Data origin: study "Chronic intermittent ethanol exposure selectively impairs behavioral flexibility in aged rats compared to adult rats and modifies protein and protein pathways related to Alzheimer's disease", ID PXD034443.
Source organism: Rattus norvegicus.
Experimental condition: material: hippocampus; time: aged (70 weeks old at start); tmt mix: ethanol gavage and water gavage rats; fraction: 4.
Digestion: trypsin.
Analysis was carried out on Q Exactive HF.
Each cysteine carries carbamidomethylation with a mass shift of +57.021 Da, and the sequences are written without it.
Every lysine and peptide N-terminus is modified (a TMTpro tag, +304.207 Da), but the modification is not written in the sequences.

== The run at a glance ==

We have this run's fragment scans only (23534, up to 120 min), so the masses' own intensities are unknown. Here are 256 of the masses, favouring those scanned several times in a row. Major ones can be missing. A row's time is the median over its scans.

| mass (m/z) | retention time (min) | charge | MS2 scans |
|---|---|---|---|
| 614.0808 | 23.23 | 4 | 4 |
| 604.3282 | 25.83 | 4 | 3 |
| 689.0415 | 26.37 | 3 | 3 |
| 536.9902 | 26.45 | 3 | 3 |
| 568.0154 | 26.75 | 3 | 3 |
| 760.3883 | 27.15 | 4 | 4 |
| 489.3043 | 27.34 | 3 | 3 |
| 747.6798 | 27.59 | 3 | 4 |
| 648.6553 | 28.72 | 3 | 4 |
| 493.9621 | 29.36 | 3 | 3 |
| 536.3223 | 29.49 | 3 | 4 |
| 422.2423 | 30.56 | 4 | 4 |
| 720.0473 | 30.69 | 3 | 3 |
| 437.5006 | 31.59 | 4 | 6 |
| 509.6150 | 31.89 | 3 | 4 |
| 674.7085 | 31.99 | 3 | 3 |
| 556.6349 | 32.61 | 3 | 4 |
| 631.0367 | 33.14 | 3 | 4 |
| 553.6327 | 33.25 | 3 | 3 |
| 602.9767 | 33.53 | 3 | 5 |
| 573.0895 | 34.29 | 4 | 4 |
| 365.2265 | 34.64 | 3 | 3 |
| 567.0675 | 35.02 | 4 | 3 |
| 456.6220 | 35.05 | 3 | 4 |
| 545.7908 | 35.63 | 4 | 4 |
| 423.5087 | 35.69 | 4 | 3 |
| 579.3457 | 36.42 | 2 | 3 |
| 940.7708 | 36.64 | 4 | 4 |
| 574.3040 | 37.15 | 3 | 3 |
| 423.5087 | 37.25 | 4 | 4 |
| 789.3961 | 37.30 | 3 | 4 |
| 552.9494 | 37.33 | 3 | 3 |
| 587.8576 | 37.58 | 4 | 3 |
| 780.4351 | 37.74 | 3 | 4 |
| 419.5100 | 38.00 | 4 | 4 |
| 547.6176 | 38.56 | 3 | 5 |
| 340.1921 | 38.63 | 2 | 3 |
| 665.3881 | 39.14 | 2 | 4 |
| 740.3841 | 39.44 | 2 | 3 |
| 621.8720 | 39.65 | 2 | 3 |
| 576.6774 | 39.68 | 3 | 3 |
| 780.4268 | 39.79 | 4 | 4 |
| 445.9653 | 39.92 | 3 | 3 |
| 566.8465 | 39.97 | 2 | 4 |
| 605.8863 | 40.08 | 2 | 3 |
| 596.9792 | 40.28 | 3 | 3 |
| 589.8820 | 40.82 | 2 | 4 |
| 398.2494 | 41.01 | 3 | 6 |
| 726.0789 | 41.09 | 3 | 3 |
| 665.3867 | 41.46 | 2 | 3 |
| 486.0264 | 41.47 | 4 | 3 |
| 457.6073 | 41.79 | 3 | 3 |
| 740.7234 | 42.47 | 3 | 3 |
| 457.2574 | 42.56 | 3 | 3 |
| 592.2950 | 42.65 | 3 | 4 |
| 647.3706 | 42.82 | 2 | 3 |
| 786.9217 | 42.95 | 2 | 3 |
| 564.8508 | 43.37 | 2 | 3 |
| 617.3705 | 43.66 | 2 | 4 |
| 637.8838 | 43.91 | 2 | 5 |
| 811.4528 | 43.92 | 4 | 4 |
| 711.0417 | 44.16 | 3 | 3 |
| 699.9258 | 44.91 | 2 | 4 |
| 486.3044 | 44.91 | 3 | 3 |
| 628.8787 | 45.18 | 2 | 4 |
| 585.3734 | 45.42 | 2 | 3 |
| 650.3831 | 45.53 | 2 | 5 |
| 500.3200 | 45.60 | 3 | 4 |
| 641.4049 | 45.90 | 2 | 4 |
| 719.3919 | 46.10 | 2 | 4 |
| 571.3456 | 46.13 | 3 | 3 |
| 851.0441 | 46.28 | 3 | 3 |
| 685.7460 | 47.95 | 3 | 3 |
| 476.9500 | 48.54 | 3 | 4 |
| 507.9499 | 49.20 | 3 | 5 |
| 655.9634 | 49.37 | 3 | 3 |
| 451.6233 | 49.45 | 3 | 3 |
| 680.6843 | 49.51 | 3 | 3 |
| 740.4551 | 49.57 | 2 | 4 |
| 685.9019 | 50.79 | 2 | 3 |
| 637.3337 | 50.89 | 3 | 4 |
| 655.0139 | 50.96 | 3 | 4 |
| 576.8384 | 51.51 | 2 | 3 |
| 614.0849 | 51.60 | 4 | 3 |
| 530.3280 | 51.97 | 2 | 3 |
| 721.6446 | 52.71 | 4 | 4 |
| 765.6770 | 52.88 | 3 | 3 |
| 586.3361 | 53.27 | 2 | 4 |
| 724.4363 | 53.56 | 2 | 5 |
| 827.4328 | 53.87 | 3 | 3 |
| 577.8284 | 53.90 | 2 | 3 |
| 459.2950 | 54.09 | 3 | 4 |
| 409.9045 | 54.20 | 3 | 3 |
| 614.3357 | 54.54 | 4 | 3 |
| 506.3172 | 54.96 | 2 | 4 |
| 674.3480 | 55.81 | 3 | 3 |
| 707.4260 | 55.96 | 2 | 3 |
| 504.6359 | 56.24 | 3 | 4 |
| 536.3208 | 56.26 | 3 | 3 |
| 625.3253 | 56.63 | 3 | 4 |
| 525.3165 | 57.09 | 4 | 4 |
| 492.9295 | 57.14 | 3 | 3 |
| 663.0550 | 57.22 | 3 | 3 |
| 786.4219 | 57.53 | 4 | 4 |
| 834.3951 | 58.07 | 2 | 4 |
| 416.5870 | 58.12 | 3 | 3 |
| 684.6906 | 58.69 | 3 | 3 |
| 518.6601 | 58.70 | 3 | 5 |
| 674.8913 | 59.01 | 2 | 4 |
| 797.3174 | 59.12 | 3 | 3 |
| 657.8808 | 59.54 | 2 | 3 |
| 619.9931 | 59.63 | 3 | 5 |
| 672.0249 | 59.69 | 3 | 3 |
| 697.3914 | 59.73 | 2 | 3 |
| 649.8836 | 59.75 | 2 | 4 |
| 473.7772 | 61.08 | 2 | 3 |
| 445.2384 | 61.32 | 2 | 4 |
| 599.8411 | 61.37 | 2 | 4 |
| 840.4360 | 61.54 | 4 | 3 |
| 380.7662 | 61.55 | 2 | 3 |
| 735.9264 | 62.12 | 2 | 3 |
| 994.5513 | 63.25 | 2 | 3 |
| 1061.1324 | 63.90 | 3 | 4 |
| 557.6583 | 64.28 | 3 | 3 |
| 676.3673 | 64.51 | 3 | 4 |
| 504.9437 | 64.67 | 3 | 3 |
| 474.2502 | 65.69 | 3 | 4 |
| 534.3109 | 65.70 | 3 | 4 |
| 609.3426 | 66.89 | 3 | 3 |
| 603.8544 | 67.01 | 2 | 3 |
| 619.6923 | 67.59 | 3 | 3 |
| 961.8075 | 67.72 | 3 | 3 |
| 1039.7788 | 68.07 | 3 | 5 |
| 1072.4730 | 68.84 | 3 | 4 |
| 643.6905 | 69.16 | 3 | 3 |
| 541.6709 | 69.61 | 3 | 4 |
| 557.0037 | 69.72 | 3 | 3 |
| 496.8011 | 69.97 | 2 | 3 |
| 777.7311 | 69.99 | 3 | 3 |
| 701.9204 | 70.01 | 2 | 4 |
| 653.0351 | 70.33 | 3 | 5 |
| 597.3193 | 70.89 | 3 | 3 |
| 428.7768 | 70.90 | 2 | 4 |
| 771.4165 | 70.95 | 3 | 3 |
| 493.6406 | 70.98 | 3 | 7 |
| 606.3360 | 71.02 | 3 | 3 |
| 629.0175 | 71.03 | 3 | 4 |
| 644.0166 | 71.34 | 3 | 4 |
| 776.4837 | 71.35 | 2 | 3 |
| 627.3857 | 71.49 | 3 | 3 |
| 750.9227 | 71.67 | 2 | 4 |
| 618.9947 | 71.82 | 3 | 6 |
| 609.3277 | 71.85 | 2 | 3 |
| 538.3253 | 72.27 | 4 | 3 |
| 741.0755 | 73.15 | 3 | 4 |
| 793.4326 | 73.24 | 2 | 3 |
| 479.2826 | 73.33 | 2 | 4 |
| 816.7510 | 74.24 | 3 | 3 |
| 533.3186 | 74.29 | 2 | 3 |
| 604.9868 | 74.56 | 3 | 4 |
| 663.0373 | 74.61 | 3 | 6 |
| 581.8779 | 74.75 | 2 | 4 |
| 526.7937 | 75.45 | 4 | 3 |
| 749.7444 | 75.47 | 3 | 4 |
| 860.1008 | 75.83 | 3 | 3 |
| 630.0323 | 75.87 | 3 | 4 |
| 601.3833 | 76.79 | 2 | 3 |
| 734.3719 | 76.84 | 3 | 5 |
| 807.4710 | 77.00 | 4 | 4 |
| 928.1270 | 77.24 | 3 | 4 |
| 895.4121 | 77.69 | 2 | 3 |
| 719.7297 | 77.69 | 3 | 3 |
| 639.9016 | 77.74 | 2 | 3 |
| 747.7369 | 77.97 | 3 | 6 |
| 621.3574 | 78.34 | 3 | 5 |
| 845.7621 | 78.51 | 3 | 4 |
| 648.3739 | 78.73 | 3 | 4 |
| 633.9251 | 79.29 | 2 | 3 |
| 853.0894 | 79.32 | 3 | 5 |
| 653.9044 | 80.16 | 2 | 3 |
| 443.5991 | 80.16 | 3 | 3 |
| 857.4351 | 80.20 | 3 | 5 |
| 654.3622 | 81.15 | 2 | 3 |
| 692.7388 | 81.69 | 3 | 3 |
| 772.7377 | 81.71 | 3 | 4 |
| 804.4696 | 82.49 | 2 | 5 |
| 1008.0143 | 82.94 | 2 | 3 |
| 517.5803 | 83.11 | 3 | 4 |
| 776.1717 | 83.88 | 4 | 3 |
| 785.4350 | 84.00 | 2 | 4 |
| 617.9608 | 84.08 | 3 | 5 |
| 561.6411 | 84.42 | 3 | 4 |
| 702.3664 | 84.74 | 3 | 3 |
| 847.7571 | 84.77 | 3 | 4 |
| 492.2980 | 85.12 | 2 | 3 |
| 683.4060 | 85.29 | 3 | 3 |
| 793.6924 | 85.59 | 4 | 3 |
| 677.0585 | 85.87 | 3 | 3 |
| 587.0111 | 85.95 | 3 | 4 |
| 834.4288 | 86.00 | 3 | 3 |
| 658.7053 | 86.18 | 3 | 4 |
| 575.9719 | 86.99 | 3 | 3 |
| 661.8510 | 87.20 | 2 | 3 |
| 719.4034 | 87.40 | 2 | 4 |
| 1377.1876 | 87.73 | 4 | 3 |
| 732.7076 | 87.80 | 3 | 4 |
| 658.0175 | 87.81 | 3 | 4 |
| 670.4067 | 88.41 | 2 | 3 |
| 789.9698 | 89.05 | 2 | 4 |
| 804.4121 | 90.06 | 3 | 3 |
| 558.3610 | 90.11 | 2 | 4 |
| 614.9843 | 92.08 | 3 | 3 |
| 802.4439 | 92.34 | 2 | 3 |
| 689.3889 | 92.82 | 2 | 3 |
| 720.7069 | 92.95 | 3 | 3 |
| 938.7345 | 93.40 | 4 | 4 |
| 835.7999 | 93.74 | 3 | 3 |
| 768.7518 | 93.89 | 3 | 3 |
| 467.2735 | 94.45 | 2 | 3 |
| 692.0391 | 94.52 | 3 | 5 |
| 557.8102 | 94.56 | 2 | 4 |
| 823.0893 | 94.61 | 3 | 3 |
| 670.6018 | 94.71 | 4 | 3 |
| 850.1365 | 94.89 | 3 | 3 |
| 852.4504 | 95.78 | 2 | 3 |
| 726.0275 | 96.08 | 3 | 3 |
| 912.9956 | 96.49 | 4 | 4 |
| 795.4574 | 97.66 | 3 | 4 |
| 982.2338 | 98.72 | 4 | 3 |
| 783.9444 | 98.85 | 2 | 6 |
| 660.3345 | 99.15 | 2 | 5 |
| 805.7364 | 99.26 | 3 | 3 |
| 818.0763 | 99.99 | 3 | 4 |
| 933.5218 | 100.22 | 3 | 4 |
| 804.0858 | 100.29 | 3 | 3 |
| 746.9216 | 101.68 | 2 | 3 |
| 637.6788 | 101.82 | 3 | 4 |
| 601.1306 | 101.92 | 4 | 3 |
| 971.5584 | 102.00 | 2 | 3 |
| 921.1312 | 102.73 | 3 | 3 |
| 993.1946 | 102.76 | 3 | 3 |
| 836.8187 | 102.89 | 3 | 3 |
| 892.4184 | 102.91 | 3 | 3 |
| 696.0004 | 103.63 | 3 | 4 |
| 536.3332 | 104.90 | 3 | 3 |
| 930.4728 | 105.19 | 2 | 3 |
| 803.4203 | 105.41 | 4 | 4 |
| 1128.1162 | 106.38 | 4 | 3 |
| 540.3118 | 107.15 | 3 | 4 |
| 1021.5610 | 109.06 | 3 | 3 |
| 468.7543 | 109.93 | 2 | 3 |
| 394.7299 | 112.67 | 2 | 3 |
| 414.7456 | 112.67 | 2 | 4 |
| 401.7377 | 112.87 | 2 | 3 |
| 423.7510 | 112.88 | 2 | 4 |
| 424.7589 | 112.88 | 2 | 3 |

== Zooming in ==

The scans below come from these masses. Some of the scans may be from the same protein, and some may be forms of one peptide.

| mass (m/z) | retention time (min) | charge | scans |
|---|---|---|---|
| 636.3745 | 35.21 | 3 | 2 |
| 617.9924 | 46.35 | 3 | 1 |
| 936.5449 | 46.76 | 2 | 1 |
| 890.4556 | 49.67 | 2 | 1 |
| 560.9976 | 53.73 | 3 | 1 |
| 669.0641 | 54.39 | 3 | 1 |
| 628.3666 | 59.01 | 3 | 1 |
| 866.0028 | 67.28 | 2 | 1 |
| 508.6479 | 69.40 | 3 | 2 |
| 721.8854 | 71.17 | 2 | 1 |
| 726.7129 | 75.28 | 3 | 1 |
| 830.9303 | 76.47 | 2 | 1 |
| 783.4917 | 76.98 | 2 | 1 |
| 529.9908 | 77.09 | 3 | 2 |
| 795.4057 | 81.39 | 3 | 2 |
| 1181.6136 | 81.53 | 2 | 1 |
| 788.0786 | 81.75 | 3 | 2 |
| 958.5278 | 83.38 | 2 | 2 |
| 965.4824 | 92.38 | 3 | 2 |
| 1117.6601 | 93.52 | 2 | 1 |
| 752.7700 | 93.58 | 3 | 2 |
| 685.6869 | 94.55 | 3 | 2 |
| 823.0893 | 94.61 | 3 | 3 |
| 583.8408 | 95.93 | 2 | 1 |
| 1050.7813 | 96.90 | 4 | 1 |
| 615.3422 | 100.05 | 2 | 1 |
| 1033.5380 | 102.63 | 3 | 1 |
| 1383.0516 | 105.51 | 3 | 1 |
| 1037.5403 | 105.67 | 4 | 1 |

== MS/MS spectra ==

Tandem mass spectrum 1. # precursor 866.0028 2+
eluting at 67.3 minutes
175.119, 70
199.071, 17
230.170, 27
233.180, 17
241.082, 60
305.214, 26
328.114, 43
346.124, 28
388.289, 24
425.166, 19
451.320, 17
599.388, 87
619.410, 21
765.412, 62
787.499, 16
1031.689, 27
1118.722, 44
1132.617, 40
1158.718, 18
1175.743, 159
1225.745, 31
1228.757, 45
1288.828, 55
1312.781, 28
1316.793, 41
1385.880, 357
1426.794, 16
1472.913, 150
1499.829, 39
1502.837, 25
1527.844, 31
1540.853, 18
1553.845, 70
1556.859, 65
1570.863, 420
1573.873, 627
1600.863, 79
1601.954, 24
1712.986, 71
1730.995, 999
Ranked matches: no reliable match

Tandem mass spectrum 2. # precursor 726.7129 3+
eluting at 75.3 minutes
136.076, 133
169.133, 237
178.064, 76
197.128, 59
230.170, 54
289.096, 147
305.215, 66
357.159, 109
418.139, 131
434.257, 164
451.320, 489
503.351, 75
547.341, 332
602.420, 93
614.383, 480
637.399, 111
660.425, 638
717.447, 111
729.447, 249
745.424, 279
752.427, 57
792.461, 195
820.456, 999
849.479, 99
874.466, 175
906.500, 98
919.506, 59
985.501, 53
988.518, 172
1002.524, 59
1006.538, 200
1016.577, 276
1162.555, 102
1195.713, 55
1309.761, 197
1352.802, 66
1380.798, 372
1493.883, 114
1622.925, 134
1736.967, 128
Ranked matches: {"ELLCPVCQEMYK": 0.99}
From: Tripartite motif-containing protein 46 (Trim46, A0A0G2JXN2)
Matched peaks:
imm Y: 136.076
int. PV-28: 169.133
int. PV: 197.128
int. CQ: 289.096
cleaved tag: 305.215
int. CPV: 357.159
int. CQE: 418.139
b1: 434.257
y1: 451.320
b2: 547.341
y2: 614.383
b3: 660.425
y3: 745.424
a4: 792.461
b4: 820.456
y4: 874.466
y5-17: 985.501
y5: 1002.524
b6: 1016.577
y6: 1162.555

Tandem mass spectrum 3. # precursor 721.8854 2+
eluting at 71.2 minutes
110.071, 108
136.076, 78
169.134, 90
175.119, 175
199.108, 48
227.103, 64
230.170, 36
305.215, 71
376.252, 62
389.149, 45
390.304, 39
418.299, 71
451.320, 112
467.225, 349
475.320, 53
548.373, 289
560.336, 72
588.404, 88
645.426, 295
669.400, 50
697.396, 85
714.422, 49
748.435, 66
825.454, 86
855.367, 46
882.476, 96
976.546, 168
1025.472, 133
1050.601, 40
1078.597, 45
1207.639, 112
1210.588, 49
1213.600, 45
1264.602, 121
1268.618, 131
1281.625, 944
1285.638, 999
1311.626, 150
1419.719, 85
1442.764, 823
Ranked matches: {"LGICLDYER": 0.99}
From: Tripartite motif-containing protein 46 (Trim46, A0A0G2JXN2)
Matched peaks:
imm Y: 136.076
y1: 175.119
cleaved tag: 305.215
a1: 390.304
b1: 418.299
y3: 467.225
b2: 475.320
b3: 588.404
b4: 748.435
y6: 855.367
b6: 976.546
y8: 1025.472
precursor: 1442.764

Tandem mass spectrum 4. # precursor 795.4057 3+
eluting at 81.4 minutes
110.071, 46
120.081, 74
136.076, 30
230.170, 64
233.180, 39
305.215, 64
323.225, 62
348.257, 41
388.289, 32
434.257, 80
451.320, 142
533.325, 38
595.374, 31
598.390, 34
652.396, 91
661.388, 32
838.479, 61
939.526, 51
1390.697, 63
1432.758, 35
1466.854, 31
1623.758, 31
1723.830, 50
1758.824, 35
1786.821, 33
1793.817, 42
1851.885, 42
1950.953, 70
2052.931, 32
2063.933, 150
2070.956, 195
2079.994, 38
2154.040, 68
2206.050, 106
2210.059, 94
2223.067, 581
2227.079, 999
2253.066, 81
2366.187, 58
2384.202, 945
Ranked matches: {"EVQGFESSTFQGYFK and a sodium ion in place of a proton (+21.982 Da), position not fixed by the fragments": 0.40}
From: Gelsolin (Gsn, Q68FP1), if the peptide is right
Matched peaks:
imm F: 120.081
imm Y: 136.076
cleaved tag: 305.215
b1: 434.257
y1: 451.320
b2: 533.325
y2: 598.390
b3: 661.388
b12: 1623.758
y12: 1723.830
a13: 1758.824
b13: 1786.821
y13: 1851.885
y14: 1950.953
precursor: 2384.202

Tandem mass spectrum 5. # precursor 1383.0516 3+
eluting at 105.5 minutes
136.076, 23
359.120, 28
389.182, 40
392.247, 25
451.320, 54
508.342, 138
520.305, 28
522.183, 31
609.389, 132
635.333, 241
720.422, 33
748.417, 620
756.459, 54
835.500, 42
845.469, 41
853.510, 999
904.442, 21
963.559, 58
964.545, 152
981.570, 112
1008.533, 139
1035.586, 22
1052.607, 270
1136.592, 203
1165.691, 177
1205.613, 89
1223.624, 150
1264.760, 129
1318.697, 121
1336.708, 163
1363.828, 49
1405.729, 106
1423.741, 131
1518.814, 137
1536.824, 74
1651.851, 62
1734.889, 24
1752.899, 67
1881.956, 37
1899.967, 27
Ranked matches: {"SQDLPYQSLSIDTFSYLNDEYVVIAQPFTGK": 0.99}
From: Leucine-rich glioma-inactivated protein 1 (Lgi1, Q8K4Y5)
Matched peaks:
imm Y: 136.076
int. NDE: 359.120
int. PYQ: 389.182
b1: 392.247
y1: 451.320
y2: 508.342
b2: 520.305
int. NDEY: 522.183
y3: 609.389
b3: 635.333
a4: 720.422
b4: 748.417
y4: 756.459
y5-18: 835.500
b5: 845.469
y5: 853.510
y6-18: 963.559
y6-17: 964.545
y6: 981.570
b6: 1008.533
y7-17: 1035.586
y7: 1052.607
b7: 1136.592
y8: 1165.691
b8-18: 1205.613
b8: 1223.624
y9: 1264.760
b9-18: 1318.697
b9: 1336.708
y10: 1363.828
b10-18: 1405.729
b10: 1423.741
b11-18: 1518.814
b11: 1536.824
b12: 1651.851
b13-18: 1734.889
b13: 1752.899
b14-18: 1881.956
b14: 1899.967

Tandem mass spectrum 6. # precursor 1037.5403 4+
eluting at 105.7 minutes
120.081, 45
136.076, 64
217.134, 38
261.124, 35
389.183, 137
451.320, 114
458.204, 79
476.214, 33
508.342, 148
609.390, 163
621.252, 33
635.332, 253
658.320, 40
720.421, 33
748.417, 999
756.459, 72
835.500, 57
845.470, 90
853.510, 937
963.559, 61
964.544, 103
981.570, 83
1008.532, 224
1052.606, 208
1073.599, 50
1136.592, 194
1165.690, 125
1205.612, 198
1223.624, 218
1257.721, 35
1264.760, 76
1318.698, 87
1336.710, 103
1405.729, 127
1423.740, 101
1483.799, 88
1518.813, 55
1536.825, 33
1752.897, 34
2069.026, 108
Same neutral mass as scan 5, in a different charge state and at about the same time. Shared peaks include that scan's y2, y3, y4, y5, y6, y7, y8 and y9.
Ranked matches: {"SQDLPYQSLSIDTFSYLNDEYVVIAQPFTGK": 0.99}
From: Leucine-rich glioma-inactivated protein 1 (Lgi1, Q8K4Y5)
Matched peaks:
imm F: 120.081
imm Y: 136.076
int. PY: 261.124
int. PYQ: 389.183
y1: 451.320
int. PYQS: 476.214
y2: 508.342
y3: 609.390
b3: 635.332
a4: 720.421
b4: 748.417
y4: 756.459
y5-18: 835.500
b5: 845.470
y5: 853.510
y6-18: 963.559
y6-17: 964.544
y6: 981.570
b6: 1008.532
y7: 1052.606
b7: 1136.592
y8: 1165.690
b8-18: 1205.612
b8: 1223.624
y9: 1264.760
b9-18: 1318.698
b9: 1336.710
b10-18: 1405.729
b10: 1423.740
b11-18: 1518.813
b11: 1536.825
b13: 1752.897

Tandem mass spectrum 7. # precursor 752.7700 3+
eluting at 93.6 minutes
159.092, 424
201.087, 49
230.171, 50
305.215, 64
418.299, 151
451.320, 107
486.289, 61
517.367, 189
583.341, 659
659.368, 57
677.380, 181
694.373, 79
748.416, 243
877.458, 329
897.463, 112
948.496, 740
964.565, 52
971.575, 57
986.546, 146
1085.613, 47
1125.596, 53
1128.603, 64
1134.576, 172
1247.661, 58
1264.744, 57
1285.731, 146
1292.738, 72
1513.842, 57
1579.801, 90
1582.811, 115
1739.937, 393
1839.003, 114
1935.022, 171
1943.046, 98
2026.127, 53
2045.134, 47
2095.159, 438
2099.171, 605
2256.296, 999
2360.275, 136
Ranked matches: {"LVPELDTVVPLESSK with a sodium ion in place of a proton (+21.982 Da) (unlocalised)": 0.90}
From: Propionyl-CoA carboxylase beta chain, mitochondrial (Pccb, P07633)
Matched peaks:
cleaved tag: 305.215
b1: 418.299
y1: 451.320
b2: 517.367
y11-18^2: 748.416
b6: 971.575
y6: 986.546
y7: 1085.613
y9: 1285.731
y11: 1513.842
y13: 1739.937
y14: 1839.003
precursor: 2256.296

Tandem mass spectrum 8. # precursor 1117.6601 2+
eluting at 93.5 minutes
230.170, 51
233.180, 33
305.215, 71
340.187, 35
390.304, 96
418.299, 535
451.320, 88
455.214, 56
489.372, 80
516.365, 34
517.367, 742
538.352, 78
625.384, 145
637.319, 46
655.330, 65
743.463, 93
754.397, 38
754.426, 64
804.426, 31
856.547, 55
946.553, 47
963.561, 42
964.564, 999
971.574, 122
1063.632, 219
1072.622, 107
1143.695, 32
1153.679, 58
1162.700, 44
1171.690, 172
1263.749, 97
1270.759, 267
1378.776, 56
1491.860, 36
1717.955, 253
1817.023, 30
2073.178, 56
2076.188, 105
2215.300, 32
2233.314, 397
Relative to scan 7, the neutral mass is about 21.98 Da lighter. Shared peaks include scan 7's b1, b2, b6 and y1. Shifted by that mass: scan 7's y6 to 964.564, y7 to 1063.632, y9 to 1263.749, y11 to 1491.860, y13 to 1717.955.
Ranked matches: {"LVPELDTVVPLESSK": 0.99}
From: Propionyl-CoA carboxylase beta chain, mitochondrial (Pccb, P07633)
Matched peaks:
cleaved tag: 305.215
int. PEL: 340.187
a1: 390.304
b1: 418.299
y1: 451.320
int. PELD: 455.214
a2: 489.372
b2: 517.367
y2: 538.352
y3: 625.384
int. PELDTV: 655.330
b4: 743.463
y4: 754.426
b5: 856.547
y6-18: 946.553
y6: 964.564
b6: 971.574
y7: 1063.632
b7: 1072.622
a8: 1143.695
b8-18: 1153.679
y8: 1162.700
b8: 1171.690
y9: 1263.749
b9: 1270.759
y10: 1378.776
y11: 1491.860
y13: 1717.955
y14: 1817.023

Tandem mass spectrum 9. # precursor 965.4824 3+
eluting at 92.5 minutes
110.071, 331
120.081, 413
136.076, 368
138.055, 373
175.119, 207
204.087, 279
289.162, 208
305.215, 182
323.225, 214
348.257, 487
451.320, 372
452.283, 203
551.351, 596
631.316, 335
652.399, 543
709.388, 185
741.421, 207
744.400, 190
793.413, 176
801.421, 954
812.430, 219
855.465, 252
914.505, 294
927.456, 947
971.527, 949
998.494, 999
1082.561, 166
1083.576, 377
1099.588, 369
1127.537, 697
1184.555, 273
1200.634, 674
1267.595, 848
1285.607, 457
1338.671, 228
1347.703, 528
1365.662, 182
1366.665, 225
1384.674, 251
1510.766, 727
Ranked matches: {"FVTCDAEGTVYFTQGLGLNVENR": 0.99}
From: E3 ubiquitin-protein ligase TRIM32 (Trim32, Q66H79)
Matched peaks:
imm F: 120.081
imm Y: 136.076
y1: 175.119
y2: 289.162
cleaved tag: 305.215
b1: 452.283
b2: 551.351
y5: 631.316
b3: 652.399
y6: 744.400
y7: 801.421
b4: 812.430
y8: 914.505
b5: 927.456
y9: 971.527
b6: 998.494
y10-17: 1082.561
y10: 1099.588
b7: 1127.537
b8: 1184.555
y11: 1200.634
b9-18: 1267.595
b9: 1285.607
y12: 1347.703
b10-18: 1366.665
b10: 1384.674
y13: 1510.766

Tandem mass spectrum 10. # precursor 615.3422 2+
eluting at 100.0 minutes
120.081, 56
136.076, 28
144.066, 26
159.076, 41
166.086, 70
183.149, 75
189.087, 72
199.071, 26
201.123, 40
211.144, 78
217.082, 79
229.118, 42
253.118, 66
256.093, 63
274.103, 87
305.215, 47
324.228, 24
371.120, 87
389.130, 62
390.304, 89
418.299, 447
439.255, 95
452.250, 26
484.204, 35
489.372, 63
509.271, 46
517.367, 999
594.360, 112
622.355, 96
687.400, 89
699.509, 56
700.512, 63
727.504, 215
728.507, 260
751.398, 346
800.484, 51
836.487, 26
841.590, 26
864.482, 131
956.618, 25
Ranked matches: {"M[Oxidation]GIEILSF": 0.99}
From: Flotillin-2 (Flot2, Q9Z2S9)
Matched peaks:
imm F: 120.081
y1: 166.086
y2: 253.118
cleaved tag: 305.215
b1: 452.250
b2: 509.271
a3: 594.360
b3: 622.355
b4-64: 687.400
b4: 751.398
b5-64: 800.484
a5: 836.487
b5: 864.482

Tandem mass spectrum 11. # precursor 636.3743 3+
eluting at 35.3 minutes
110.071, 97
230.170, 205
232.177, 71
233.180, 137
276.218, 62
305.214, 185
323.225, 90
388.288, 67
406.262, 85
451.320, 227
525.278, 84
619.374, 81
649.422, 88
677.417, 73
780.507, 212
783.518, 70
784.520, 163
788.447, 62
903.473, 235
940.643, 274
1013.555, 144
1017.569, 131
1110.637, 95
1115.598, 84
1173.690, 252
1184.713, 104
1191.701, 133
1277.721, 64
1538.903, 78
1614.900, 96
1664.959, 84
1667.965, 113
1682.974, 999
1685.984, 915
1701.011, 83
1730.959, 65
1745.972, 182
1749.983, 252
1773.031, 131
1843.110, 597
Ranked matches: {"TGM[Oxidation]LEDGKK": 0.65}
From: Peptidyl-prolyl cis-trans isomerase FKBP1A (Fkbp1a, Q62658), if the peptide is right
Matched peaks:
cleaved tag: 305.214
b1: 406.262
y1: 451.320
b5-64: 788.447
b6-64: 903.473
y3: 940.643
y5: 1184.713

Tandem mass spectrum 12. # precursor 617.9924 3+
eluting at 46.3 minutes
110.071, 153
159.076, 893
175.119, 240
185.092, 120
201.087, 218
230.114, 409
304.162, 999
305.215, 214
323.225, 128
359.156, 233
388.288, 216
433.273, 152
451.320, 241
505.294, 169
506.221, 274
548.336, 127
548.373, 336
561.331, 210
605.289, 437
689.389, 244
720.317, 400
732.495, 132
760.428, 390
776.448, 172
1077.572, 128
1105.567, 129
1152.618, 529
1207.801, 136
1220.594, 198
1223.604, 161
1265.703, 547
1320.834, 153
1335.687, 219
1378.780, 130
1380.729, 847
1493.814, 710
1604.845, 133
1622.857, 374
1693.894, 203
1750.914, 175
Ranked matches: unidentified

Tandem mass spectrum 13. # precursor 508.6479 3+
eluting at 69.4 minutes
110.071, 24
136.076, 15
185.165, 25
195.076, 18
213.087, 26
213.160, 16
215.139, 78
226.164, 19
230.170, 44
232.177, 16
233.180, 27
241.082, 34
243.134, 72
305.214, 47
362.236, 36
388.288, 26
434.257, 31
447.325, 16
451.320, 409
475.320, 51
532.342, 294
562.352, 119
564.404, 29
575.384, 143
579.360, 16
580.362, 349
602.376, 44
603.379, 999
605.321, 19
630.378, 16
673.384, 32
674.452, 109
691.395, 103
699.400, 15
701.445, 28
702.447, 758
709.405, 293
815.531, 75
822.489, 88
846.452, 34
Ranked matches: {"GLGAVLEEK": 0.99}
From: Tripartite motif-containing protein 46 (Trim46, A0A0G2JXN2)
Matched peaks:
int. VL-28: 185.165
int. VL: 213.160
int. LE-28: 215.139
y1^2: 226.164
int. LE: 243.134
cleaved tag: 305.214
b1: 362.236
a2: 447.325
y1: 451.320
b2: 475.320
b3: 532.342
y2-18: 562.352
a4: 575.384
y2: 580.362
b4: 603.379
a5: 674.452
y3-18: 691.395
b5: 702.447
y3: 709.405
b6: 815.531
y4: 822.489

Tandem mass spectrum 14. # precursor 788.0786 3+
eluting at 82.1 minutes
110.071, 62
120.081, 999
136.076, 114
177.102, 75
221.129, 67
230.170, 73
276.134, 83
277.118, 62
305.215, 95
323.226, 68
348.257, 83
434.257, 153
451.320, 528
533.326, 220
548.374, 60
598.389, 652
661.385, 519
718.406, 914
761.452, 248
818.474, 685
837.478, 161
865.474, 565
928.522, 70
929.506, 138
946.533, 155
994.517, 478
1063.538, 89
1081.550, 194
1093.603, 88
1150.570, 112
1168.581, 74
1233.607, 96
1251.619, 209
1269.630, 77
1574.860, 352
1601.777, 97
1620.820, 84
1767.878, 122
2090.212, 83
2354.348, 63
Ranked matches: {"EVQGFESSTFQGYFK": 0.99}
From: Gelsolin (Gsn, Q68FP1)
Matched peaks:
imm F: 120.081
imm Y: 136.076
int. FQ: 276.134
int. FE: 277.118
cleaved tag: 305.215
b1: 434.257
y1: 451.320
b2: 533.326
y2: 598.389
b3: 661.385
b4: 718.406
y3: 761.452
y4: 818.474
a5: 837.478
b5: 865.474
y5-17: 929.506
y5: 946.533
b6: 994.517
b7-18: 1063.538
b7: 1081.550
y6: 1093.603
b8-18: 1150.570
b8: 1168.581
b9-18: 1251.619
b9: 1269.630
b12: 1601.777

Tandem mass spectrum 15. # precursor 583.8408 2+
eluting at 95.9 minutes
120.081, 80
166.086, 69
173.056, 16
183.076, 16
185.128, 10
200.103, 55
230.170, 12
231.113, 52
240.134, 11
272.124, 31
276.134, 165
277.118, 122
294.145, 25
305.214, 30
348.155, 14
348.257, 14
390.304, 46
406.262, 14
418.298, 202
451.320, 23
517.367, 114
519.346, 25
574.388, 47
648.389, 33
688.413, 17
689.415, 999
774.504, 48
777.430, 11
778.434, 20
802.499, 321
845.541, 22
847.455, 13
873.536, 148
Ranked matches: {"IVGDLAQF": 0.99}
From: Pyruvate carboxylase, mitochondrial (Pc, P52873)
Matched peaks:
imm F: 120.081
y1: 166.086
int. GD: 173.056
int. LA: 185.128
int. AQ: 200.103
int. VGD: 272.124
y2-18: 276.134
y2-17: 277.118
y2: 294.145
cleaved tag: 305.214
y3-17: 348.155
a1: 390.304
b1: 418.298
b2: 517.367
b3: 574.388
b4: 689.415
a5: 774.504
b5: 802.499
a6: 845.541
b6: 873.536

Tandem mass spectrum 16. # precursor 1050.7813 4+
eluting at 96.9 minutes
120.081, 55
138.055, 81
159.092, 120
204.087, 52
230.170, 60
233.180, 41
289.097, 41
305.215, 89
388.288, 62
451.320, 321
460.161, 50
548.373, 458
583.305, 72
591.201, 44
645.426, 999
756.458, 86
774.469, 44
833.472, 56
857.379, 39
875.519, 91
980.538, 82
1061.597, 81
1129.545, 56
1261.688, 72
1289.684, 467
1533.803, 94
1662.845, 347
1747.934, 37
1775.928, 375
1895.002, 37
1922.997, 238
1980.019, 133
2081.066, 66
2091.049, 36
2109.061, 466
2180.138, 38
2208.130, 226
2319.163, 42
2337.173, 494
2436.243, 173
Ranked matches: {"YDCNKPFELFGEVEVMCQNGIWTEPPK": 0.99}
From: Complement factor H (Cfh, A6ICN2)
Matched peaks:
imm F: 120.081
imm W: 159.092
int. CQ: 289.097
cleaved tag: 305.215
y1: 451.320
int. CQNG: 460.161
y2: 548.373
b2: 583.305
y3: 645.426
y4-18: 756.458
y4: 774.469
b4: 857.379
y5: 875.519
y6: 1061.597
a5: 1261.688
b5: 1289.684
b7: 1533.803
b8: 1662.845
a9: 1747.934
b9: 1775.928
a10: 1895.002
b10: 1922.997
b11: 1980.019
a12: 2081.066
b12-18: 2091.049
b12: 2109.061
a13: 2180.138
b13: 2208.130
b14-18: 2319.163
b14: 2337.173
b15: 2436.243

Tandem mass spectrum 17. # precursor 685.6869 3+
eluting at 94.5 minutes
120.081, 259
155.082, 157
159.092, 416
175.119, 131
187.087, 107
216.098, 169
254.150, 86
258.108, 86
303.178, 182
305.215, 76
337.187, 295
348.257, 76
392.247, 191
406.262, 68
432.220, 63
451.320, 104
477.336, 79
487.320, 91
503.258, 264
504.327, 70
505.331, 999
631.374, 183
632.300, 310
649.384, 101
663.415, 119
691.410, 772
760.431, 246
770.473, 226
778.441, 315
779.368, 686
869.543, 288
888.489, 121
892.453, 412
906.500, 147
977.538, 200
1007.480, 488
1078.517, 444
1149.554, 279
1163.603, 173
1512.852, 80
Ranked matches: {"SLWSQAADLFEAEGAR": 0.99}
From: Glutamyl-tRNA(Gln) amidotransferase subunit A, mitochondrial (Qrsl1, Q5FWT5)
Matched peaks:
imm F: 120.081
imm W: 159.092
y1: 175.119
int. SQ: 216.098
int. AAD: 258.108
y3: 303.178
cleaved tag: 305.215
b1: 392.247
y4: 432.220
a2: 477.336
b2-18: 487.320
y5: 503.258
b2: 505.331
y6: 632.300
a3: 663.415
b3: 691.410
b4-18: 760.431
b4: 778.441
y7: 779.368
b5-18: 888.489
y8: 892.453
b5: 906.500
b6: 977.538
y9: 1007.480
y10: 1078.517
y11: 1149.554
b8: 1163.603

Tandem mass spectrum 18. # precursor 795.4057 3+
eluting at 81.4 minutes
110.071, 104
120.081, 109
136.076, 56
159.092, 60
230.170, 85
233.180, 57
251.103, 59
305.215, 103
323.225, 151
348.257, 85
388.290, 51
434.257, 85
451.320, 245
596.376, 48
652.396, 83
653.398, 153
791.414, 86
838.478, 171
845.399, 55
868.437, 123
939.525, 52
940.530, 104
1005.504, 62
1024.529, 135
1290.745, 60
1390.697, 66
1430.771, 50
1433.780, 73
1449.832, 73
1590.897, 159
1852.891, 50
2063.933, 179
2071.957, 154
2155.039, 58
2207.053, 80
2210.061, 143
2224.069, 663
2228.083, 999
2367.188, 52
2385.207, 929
Ranked matches: {"EVQGFESSTFQGYFK + a sodium ion in place of a proton (+21.982 Da) (site open)": 0.40}
From: Gelsolin (Gsn, Q68FP1), if the peptide is right
Matched peaks:
imm F: 120.081
imm Y: 136.076
cleaved tag: 305.215
b1: 434.257
y1: 451.320

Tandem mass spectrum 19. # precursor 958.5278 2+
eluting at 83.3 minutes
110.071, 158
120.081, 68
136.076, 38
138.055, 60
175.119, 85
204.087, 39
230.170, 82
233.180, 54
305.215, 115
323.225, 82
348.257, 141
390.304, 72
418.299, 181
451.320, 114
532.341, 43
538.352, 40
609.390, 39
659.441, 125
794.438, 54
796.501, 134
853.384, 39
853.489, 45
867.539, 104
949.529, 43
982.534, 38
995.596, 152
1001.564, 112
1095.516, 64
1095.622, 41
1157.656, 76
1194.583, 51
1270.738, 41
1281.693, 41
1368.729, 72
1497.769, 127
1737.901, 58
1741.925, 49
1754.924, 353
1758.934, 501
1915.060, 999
Ranked matches: {"ICCDLEVLASK": 0.90}
From: Propionyl-CoA carboxylase beta chain, mitochondrial (Pccb, P07633)
Matched peaks:
cleaved tag: 305.215
a1: 390.304
b1: 418.299
y1: 451.320
y7^2: 532.341
y2: 538.352
y3: 609.390
b4: 853.384
precursor-18^2: 949.529
b6: 1095.516
b7: 1194.583
Likely interfering peptide: LIQHAQIPPEDSEIITNM[Oxidation]AHLGVPIVTDSTLR (4+), giving y1 175.119, b3 659.441, b4 796.501, b5 867.539, b6 995.596, y9 1001.564, y11 1157.656, y12 1270.738

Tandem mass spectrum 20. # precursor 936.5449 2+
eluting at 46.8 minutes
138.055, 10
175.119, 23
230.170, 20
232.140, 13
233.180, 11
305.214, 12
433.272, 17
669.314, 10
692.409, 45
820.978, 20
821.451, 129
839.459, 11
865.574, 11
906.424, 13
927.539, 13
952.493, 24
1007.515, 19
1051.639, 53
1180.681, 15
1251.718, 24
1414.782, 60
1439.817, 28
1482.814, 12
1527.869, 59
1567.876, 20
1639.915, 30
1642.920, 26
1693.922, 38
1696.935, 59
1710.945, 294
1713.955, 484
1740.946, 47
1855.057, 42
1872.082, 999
Ranked matches: {"QKADEAYLIGR": 0.99}
From: Pyruvate carboxylase, mitochondrial (Pc, P52873)
Matched peaks:
y1: 175.119
y2: 232.140
cleaved tag: 305.214
b1: 433.272
y6: 692.409
b9^2: 820.978
y7: 821.451
b2: 865.574
precursor-18^2: 927.539
y9: 1007.515
b4: 1051.639
b5: 1180.681
b6: 1251.718
b7: 1414.782
y10: 1439.817
b8: 1527.869
precursor: 1872.082

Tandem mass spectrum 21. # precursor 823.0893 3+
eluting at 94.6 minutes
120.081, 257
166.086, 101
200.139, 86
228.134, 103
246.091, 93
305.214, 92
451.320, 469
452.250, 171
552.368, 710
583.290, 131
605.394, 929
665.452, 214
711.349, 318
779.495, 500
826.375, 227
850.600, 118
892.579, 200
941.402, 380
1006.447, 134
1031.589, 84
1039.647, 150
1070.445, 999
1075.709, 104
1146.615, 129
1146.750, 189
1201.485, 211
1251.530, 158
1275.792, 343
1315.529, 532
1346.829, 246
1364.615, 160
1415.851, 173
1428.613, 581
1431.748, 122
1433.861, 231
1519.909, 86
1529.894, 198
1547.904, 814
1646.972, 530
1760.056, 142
Ranked matches: {"M[Oxidation]MQDDEMNIFINLTK": 0.95}
From: Dual specificity calcium/calmodulin-dependent 3',5'-cyclic nucleotide phosphodiesterase 1B (Pde1b, Q01066)
Matched peaks:
imm F: 120.081
int. NI-28: 200.139
int. NI: 228.134
int. MN: 246.091
cleaved tag: 305.214
y1: 451.320
b1: 452.250
y2: 552.368
b2: 583.290
y3: 665.452
b3: 711.349
y4: 779.495
b4: 826.375
y5: 892.579
b5: 941.402
b6-64: 1006.447
y6: 1039.647
b6: 1070.445
b7: 1201.485
b8-64: 1251.530
b8: 1315.529
b9-64: 1364.615
b9: 1428.613

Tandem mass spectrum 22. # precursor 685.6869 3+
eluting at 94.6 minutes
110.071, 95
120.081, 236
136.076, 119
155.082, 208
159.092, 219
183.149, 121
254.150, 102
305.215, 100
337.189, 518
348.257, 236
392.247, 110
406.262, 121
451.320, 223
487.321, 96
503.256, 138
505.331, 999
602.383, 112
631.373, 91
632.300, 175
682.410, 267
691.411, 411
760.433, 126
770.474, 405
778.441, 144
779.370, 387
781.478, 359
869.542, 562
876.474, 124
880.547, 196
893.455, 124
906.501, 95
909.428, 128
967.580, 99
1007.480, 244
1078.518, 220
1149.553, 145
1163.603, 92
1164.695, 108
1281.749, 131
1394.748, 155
The same precursor as scan 17 and at about the same time. Recurring here: scan 17's b5, b8, y5, y6, y7, y9, y10 and y11.
Ranked matches: {"SLWSQAADLFEAEGAR": 0.99}
From: Glutamyl-tRNA(Gln) amidotransferase subunit A, mitochondrial (Qrsl1, Q5FWT5)
Matched peaks:
imm F: 120.081
imm W: 159.092
cleaved tag: 305.215
b1: 392.247
b2-18: 487.321
y5: 503.256
b2: 505.331
y6: 632.300
b3: 691.411
b4-18: 760.433
b4: 778.441
y7: 779.370
b5: 906.501
y9: 1007.480
y10: 1078.518
y11: 1149.553
b8: 1163.603

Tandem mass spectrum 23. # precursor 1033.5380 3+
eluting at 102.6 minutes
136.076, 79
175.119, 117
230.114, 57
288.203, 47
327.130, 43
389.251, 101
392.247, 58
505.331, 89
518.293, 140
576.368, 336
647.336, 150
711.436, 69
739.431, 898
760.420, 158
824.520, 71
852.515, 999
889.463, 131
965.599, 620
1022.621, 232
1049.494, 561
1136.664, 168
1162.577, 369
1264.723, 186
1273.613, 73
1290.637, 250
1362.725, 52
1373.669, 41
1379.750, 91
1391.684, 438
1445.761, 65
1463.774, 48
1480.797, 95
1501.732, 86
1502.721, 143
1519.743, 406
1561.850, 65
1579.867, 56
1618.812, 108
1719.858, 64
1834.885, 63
Ranked matches: {"SLAYILGNQDTVQTQICELEETIR": 0.99}
From: Tripartite motif-containing protein 46 (Trim46, A0A0G2JXN2)
Matched peaks:
imm Y: 136.076
y1: 175.119
int. QT: 230.114
y2: 288.203
y3: 389.251
b1: 392.247
b2: 505.331
y4: 518.293
b3: 576.368
y5: 647.336
a4: 711.436
b4: 739.431
y6: 760.420
a5: 824.520
b5: 852.515
y7: 889.463
b6: 965.599
b7: 1022.621
y8: 1049.494
b8: 1136.664
y9: 1162.577
b9: 1264.723
y10-17: 1273.613
y10: 1290.637
b10-17: 1362.725
y11-18: 1373.669
b10: 1379.750
y11: 1391.684
b11-17: 1463.774
b11: 1480.797
y12-18: 1501.732
y12-17: 1502.721
y12: 1519.743
b12-18: 1561.850
b12: 1579.867
y13: 1618.812
y14: 1719.858
y15: 1834.885

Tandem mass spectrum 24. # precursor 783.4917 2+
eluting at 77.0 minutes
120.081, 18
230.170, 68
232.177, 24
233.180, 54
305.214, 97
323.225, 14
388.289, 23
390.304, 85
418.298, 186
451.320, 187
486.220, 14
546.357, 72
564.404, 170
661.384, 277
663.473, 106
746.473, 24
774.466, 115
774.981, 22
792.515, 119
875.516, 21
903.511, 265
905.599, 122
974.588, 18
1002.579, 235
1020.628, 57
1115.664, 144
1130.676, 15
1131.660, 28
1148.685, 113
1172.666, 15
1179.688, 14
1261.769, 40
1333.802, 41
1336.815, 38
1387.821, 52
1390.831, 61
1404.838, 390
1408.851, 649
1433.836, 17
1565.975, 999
Ranked matches: {"IQDIEVLK": 0.99}
From: Leucine-rich glioma-inactivated protein 1 (Lgi1, Q8K4Y5)
Matched peaks:
cleaved tag: 305.214
a1: 390.304
b1: 418.298
y1: 451.320
int. QDIE: 486.220
b2: 546.357
y2: 564.404
b3: 661.384
y3: 663.473
a4: 746.473
b4: 774.466
precursor-17^2: 774.981
y4: 792.515
a5: 875.516
b5: 903.511
y5: 905.599
a6: 974.588
b6: 1002.579
y6: 1020.628
b7: 1115.664
y7-18: 1130.676
y7-17: 1131.660
y7: 1148.685
precursor: 1565.975

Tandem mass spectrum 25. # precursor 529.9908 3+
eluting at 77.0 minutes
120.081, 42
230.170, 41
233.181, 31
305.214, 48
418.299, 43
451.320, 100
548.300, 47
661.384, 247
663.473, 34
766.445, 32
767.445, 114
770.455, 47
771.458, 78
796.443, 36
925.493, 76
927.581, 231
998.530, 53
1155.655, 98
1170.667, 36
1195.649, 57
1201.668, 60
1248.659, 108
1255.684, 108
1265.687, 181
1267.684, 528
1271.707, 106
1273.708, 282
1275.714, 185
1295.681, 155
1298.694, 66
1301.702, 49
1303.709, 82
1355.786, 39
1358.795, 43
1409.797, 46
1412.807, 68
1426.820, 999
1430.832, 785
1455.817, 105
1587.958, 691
Ranked matches: {"IQDIEVLK and a sodium ion in place of a proton (+21.982 Da), position not fixed by the fragments": 0.35}
From: Leucine-rich glioma-inactivated protein 1 (Lgi1, Q8K4Y5), if the peptide is right
Matched peaks:
cleaved tag: 305.214
b1: 418.299
y1: 451.320
b3: 661.384
y3: 663.473
b5: 925.493
y5: 927.581
y7: 1170.667
precursor: 1587.958

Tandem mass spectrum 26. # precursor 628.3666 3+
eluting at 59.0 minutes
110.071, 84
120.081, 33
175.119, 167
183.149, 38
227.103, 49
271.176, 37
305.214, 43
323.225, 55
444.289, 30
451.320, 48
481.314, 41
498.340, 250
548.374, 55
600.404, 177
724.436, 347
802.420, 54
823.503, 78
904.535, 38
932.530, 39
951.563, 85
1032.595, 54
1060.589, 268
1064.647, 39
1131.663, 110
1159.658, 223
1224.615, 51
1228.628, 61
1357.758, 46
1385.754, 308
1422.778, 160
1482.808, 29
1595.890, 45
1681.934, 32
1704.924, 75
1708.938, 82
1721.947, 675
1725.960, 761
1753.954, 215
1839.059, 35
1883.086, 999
Ranked matches: {"RPCTIQVPEPILR": 0.99}
From: ATP-dependent RNA helicase DHX30 (Dhx30, Q5BJS0)
Matched peaks:
y1: 175.119
y2-17: 271.176
cleaved tag: 305.214
y4-17: 481.314
y4: 498.340
y6: 724.436
b4-17: 802.420
y7: 823.503
a5: 904.535
b5: 932.530
y8: 951.563
a6: 1032.595
b6: 1060.589
y9: 1064.647
a7: 1131.663
b7: 1159.658
a9: 1357.758
b9: 1385.754
y12: 1422.778
b10: 1482.808
b11: 1595.890
precursor: 1883.086

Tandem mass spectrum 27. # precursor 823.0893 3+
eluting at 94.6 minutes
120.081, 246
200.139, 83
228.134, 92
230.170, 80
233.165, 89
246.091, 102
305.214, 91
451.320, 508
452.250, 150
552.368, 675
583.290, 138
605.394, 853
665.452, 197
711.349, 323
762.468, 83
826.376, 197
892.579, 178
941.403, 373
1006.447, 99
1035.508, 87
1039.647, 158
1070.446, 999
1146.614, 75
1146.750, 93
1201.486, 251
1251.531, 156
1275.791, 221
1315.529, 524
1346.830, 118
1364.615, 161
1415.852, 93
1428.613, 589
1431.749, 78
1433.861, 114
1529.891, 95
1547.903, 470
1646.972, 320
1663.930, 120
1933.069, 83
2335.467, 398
The same precursor as scan 21 and at about the same time. Shared peaks include scan 21's b7, b8, b9, y1, y2, y3, y5 and y6.
Ranked matches: {"M[Oxidation]MQDDEMNIFINLTK": 0.95}
From: Dual specificity calcium/calmodulin-dependent 3',5'-cyclic nucleotide phosphodiesterase 1B (Pde1b, Q01066)
Matched peaks:
imm F: 120.081
int. NI-28: 200.139
int. NI: 228.134
int. MN: 246.091
cleaved tag: 305.214
y1: 451.320
b1: 452.250
y2: 552.368
b2: 583.290
y3: 665.452
b3: 711.349
y4-17: 762.468
b4: 826.376
y5: 892.579
b5: 941.403
b6-64: 1006.447
y6: 1039.647
b6: 1070.446
b7: 1201.486
b8-64: 1251.531
b8: 1315.529
b9-64: 1364.615
b9: 1428.613

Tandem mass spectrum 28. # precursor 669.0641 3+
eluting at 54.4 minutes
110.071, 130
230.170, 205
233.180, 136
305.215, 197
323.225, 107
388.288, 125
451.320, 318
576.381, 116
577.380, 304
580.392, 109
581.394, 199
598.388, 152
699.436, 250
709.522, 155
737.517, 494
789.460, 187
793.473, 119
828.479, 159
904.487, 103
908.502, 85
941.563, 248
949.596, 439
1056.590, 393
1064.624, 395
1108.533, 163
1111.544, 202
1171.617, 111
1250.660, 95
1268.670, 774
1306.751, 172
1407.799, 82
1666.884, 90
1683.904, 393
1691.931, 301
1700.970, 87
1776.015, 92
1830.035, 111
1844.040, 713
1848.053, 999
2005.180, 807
Ranked matches: {"KPN[Deamidated]DIETFK": 0.99}
From: Leucine-rich glioma-inactivated protein 1 (Lgi1, Q8K4Y5)
Matched peaks:
cleaved tag: 305.215
y1: 451.320
y2: 598.388
y3: 699.436
a1: 709.522
b1: 737.517
y4: 828.479
y5: 941.563
b3: 949.596
y6: 1056.590
b4: 1064.624
y7: 1171.617
y8-18: 1250.660
y8: 1268.670
b6: 1306.751
b7: 1407.799
precursor: 2005.180

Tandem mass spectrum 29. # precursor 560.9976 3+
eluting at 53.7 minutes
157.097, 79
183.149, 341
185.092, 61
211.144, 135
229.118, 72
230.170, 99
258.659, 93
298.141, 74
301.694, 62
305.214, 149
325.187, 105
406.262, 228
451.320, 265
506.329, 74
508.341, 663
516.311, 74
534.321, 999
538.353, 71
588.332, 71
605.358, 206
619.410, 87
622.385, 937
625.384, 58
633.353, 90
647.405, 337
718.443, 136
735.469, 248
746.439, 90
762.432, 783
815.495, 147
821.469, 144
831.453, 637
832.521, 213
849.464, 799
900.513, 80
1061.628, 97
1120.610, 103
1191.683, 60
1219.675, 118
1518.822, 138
Ranked matches: {"TQIDSPLNGK": 0.99}
From: Vascular cell adhesion protein 1 (Vcam1, P29534)
Matched peaks:
int. SP-28: 157.097
int. PL-28: 183.149
int. SP: 185.092
int. PL: 211.144
int. ID: 229.118
cleaved tag: 305.214
int. PLN: 325.187
b1: 406.262
y1: 451.320
a2: 506.329
y2: 508.341
b2-18: 516.311
b2: 534.321
y3-17: 605.358
a3: 619.410
y3: 622.385
b3: 647.405
y4-17: 718.443
y4: 735.469
b4: 762.432
y5-17: 815.495
a5: 821.469
b5-18: 831.453
y5: 832.521
b5: 849.464

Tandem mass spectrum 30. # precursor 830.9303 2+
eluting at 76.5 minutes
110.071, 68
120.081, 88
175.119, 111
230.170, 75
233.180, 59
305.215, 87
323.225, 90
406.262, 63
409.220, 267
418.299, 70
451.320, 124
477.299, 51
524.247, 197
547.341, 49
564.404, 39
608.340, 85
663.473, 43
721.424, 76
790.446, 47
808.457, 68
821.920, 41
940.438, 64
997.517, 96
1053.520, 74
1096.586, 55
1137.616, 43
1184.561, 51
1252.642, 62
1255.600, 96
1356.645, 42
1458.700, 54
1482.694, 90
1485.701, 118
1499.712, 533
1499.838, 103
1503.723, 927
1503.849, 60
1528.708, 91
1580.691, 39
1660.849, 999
Ranked matches: {"TAMLSLTDDSFR": 0.99}
From: Protein phosphatase 4, regulatory subunit 4 (Ppp4r4, A0A8I6ADF5)
Matched peaks:
imm F: 120.081
y1: 175.119
cleaved tag: 305.215
b1: 406.262
y3: 409.220
b2: 477.299
y4: 524.247
b3: 608.340
b4: 721.424
b5-18: 790.446
b5: 808.457
precursor-18^2: 821.920
y8: 940.438
y9: 1053.520
b8: 1137.616
y10: 1184.561
b9: 1252.642
y11: 1255.600
precursor: 1660.849

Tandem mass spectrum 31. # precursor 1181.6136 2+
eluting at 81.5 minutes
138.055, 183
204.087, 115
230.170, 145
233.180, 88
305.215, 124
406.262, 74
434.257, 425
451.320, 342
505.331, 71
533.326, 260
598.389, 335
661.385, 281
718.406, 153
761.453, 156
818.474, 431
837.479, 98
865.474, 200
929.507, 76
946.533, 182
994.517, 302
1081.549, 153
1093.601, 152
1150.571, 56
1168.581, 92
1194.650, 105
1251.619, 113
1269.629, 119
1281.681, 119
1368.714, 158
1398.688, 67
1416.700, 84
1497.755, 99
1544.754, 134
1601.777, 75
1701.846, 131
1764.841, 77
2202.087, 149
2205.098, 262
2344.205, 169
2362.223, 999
The same neutral mass as scan 14, in a different charge state. Recurring here: that scan's b9, b12, y1, y2, y3, y4, y5 and y6.
Ranked matches: {"EVQGFESSTFQGYFK": 0.99}
From: Gelsolin (Gsn, Q68FP1)
Matched peaks:
cleaved tag: 305.215
a1: 406.262
b1: 434.257
y1: 451.320
a2: 505.331
b2: 533.326
y2: 598.389
b3: 661.385
b4: 718.406
y3: 761.453
y4: 818.474
a5: 837.479
b5: 865.474
y5-17: 929.507
y5: 946.533
b6: 994.517
b7: 1081.549
y6: 1093.601
b8-18: 1150.571
b8: 1168.581
y7: 1194.650
b9-18: 1251.619
b9: 1269.629
y8: 1281.681
y9: 1368.714
b10-18: 1398.688
b10: 1416.700
y10: 1497.755
b11: 1544.754
b12: 1601.777
y12: 1701.846
b13: 1764.841
precursor: 2362.223

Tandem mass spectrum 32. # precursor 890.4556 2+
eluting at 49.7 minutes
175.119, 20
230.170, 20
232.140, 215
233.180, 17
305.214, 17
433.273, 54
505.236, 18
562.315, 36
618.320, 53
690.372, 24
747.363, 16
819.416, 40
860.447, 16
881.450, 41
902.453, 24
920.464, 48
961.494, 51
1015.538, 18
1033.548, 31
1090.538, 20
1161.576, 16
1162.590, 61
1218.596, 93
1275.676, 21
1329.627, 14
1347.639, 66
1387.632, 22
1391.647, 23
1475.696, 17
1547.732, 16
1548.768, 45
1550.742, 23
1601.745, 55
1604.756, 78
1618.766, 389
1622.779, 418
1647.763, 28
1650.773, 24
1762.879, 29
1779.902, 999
Ranked matches: {"QEGAETLELSADGR": 0.99}
From: Vesicular glutamate transporter 1 (Slc17a7, Q62634)
Matched peaks:
y1: 175.119
y2: 232.140
cleaved tag: 305.214
b1: 433.273
y5: 505.236
b2: 562.315
y6: 618.320
b4: 690.372
y7: 747.363
b5: 819.416
y8: 860.447
precursor-18^2: 881.450
b6-18: 902.453
b6: 920.464
y9: 961.494
b7-18: 1015.538
b7: 1033.548
y10: 1090.538
y11: 1161.576
b8: 1162.590
y12: 1218.596
b9: 1275.676
y13-18: 1329.627
y13: 1347.639
b12: 1548.768
precursor: 1779.902

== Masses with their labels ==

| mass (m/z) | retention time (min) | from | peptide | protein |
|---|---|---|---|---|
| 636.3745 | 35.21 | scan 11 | TGM[Oxidation]LEDGKK (uncertain) | Fkbp1a, if the peptide is right |
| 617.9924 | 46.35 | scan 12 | not assigned | - |
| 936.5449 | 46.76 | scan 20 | QKADEAYLIGR | Pc |
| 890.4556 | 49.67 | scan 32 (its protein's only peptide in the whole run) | QEGAETLELSADGR | Slc17a7 (rests on one peptide) |
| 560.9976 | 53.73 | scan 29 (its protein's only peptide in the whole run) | TQIDSPLNGK | Vcam1 (rests on one peptide) |
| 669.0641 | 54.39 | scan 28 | KPN[Deamidated]DIETFK | Lgi1 |
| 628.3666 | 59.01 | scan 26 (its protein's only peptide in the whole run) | RPCTIQVPEPILR | Dhx30 (rests on one peptide) |
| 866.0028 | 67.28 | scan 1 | not assigned | - |
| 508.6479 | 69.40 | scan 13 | GLGAVLEEK | Trim46 |
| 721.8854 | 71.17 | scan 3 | LGICLDYER | Trim46 |
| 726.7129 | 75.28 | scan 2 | ELLCPVCQEMYK | Trim46 |
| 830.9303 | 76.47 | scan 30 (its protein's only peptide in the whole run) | TAMLSLTDDSFR | Ppp4r4 (rests on one peptide) |
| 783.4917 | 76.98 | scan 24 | IQDIEVLK | Lgi1 |
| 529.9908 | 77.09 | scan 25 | IQDIEVLK and a sodium ion in place of a proton (+21.982 Da), position not fixed by the fragments (only a guess) | Lgi1, if the peptide is right |
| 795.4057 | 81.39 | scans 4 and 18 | EVQGFESSTFQGYFK plus a sodium ion in place of a proton (+21.982 Da), site not determined (only a guess) | Gsn, if the peptide is right |
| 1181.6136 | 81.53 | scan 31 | EVQGFESSTFQGYFK | Gsn |
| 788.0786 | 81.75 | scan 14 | EVQGFESSTFQGYFK | Gsn |
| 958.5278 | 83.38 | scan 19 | ICCDLEVLASK | Pccb |
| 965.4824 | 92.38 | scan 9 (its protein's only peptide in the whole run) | FVTCDAEGTVYFTQGLGLNVENR | Trim32 (rests on one peptide) |
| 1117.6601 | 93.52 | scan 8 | LVPELDTVVPLESSK | Pccb |
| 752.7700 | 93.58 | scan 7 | LVPELDTVVPLESSK, carrying a sodium ion in place of a proton (+21.982 Da) at an undetermined site | Pccb |
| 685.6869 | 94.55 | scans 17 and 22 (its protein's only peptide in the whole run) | SLWSQAADLFEAEGAR | Qrsl1 (rests on one peptide) |
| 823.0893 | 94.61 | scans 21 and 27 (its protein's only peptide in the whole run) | M[Oxidation]MQDDEMNIFINLTK | Pde1b (rests on one peptide) |
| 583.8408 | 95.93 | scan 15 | IVGDLAQF | Pc |
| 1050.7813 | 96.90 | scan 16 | YDCNKPFELFGEVEVMCQNGIWTEPPK | Cfh |
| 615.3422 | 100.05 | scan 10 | M[Oxidation]GIEILSF | Flot2 |
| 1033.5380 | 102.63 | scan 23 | SLAYILGNQDTVQTQICELEETIR | Trim46 |
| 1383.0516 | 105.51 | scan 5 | SQDLPYQSLSIDTFSYLNDEYVVIAQPFTGK | Lgi1 |
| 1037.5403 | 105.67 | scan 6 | SQDLPYQSLSIDTFSYLNDEYVVIAQPFTGK | Lgi1 |

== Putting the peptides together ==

- Scans 2, 3, 13 and 23: 4 peptides of Tripartite motif-containing protein 46 (Trim46, A0A0G2JXN2). These scans cover residues 30-41, 277-300, 319-327 and 691-699 of its 759 residues.
- Scans 5, 6, 24 and 28: 3 peptides of Leucine-rich glioma-inactivated protein 1 (Lgi1, Q8K4Y5). These scans cover residues 229-259, 321-328 and 331-339 of its 557 residues. Scan 25 may belong here too.
- Scans 7, 8 and 19: 2 peptides of Propionyl-CoA carboxylase beta chain, mitochondrial (Pccb, P07633). These scans cover residues 300-314 and 517-527 of its 541 residues.
- Scans 15 and 20: 2 peptides of Pyruvate carboxylase, mitochondrial (Pc, P52873). These scans cover residues 78-88 and 913-920 of its 1178 residues.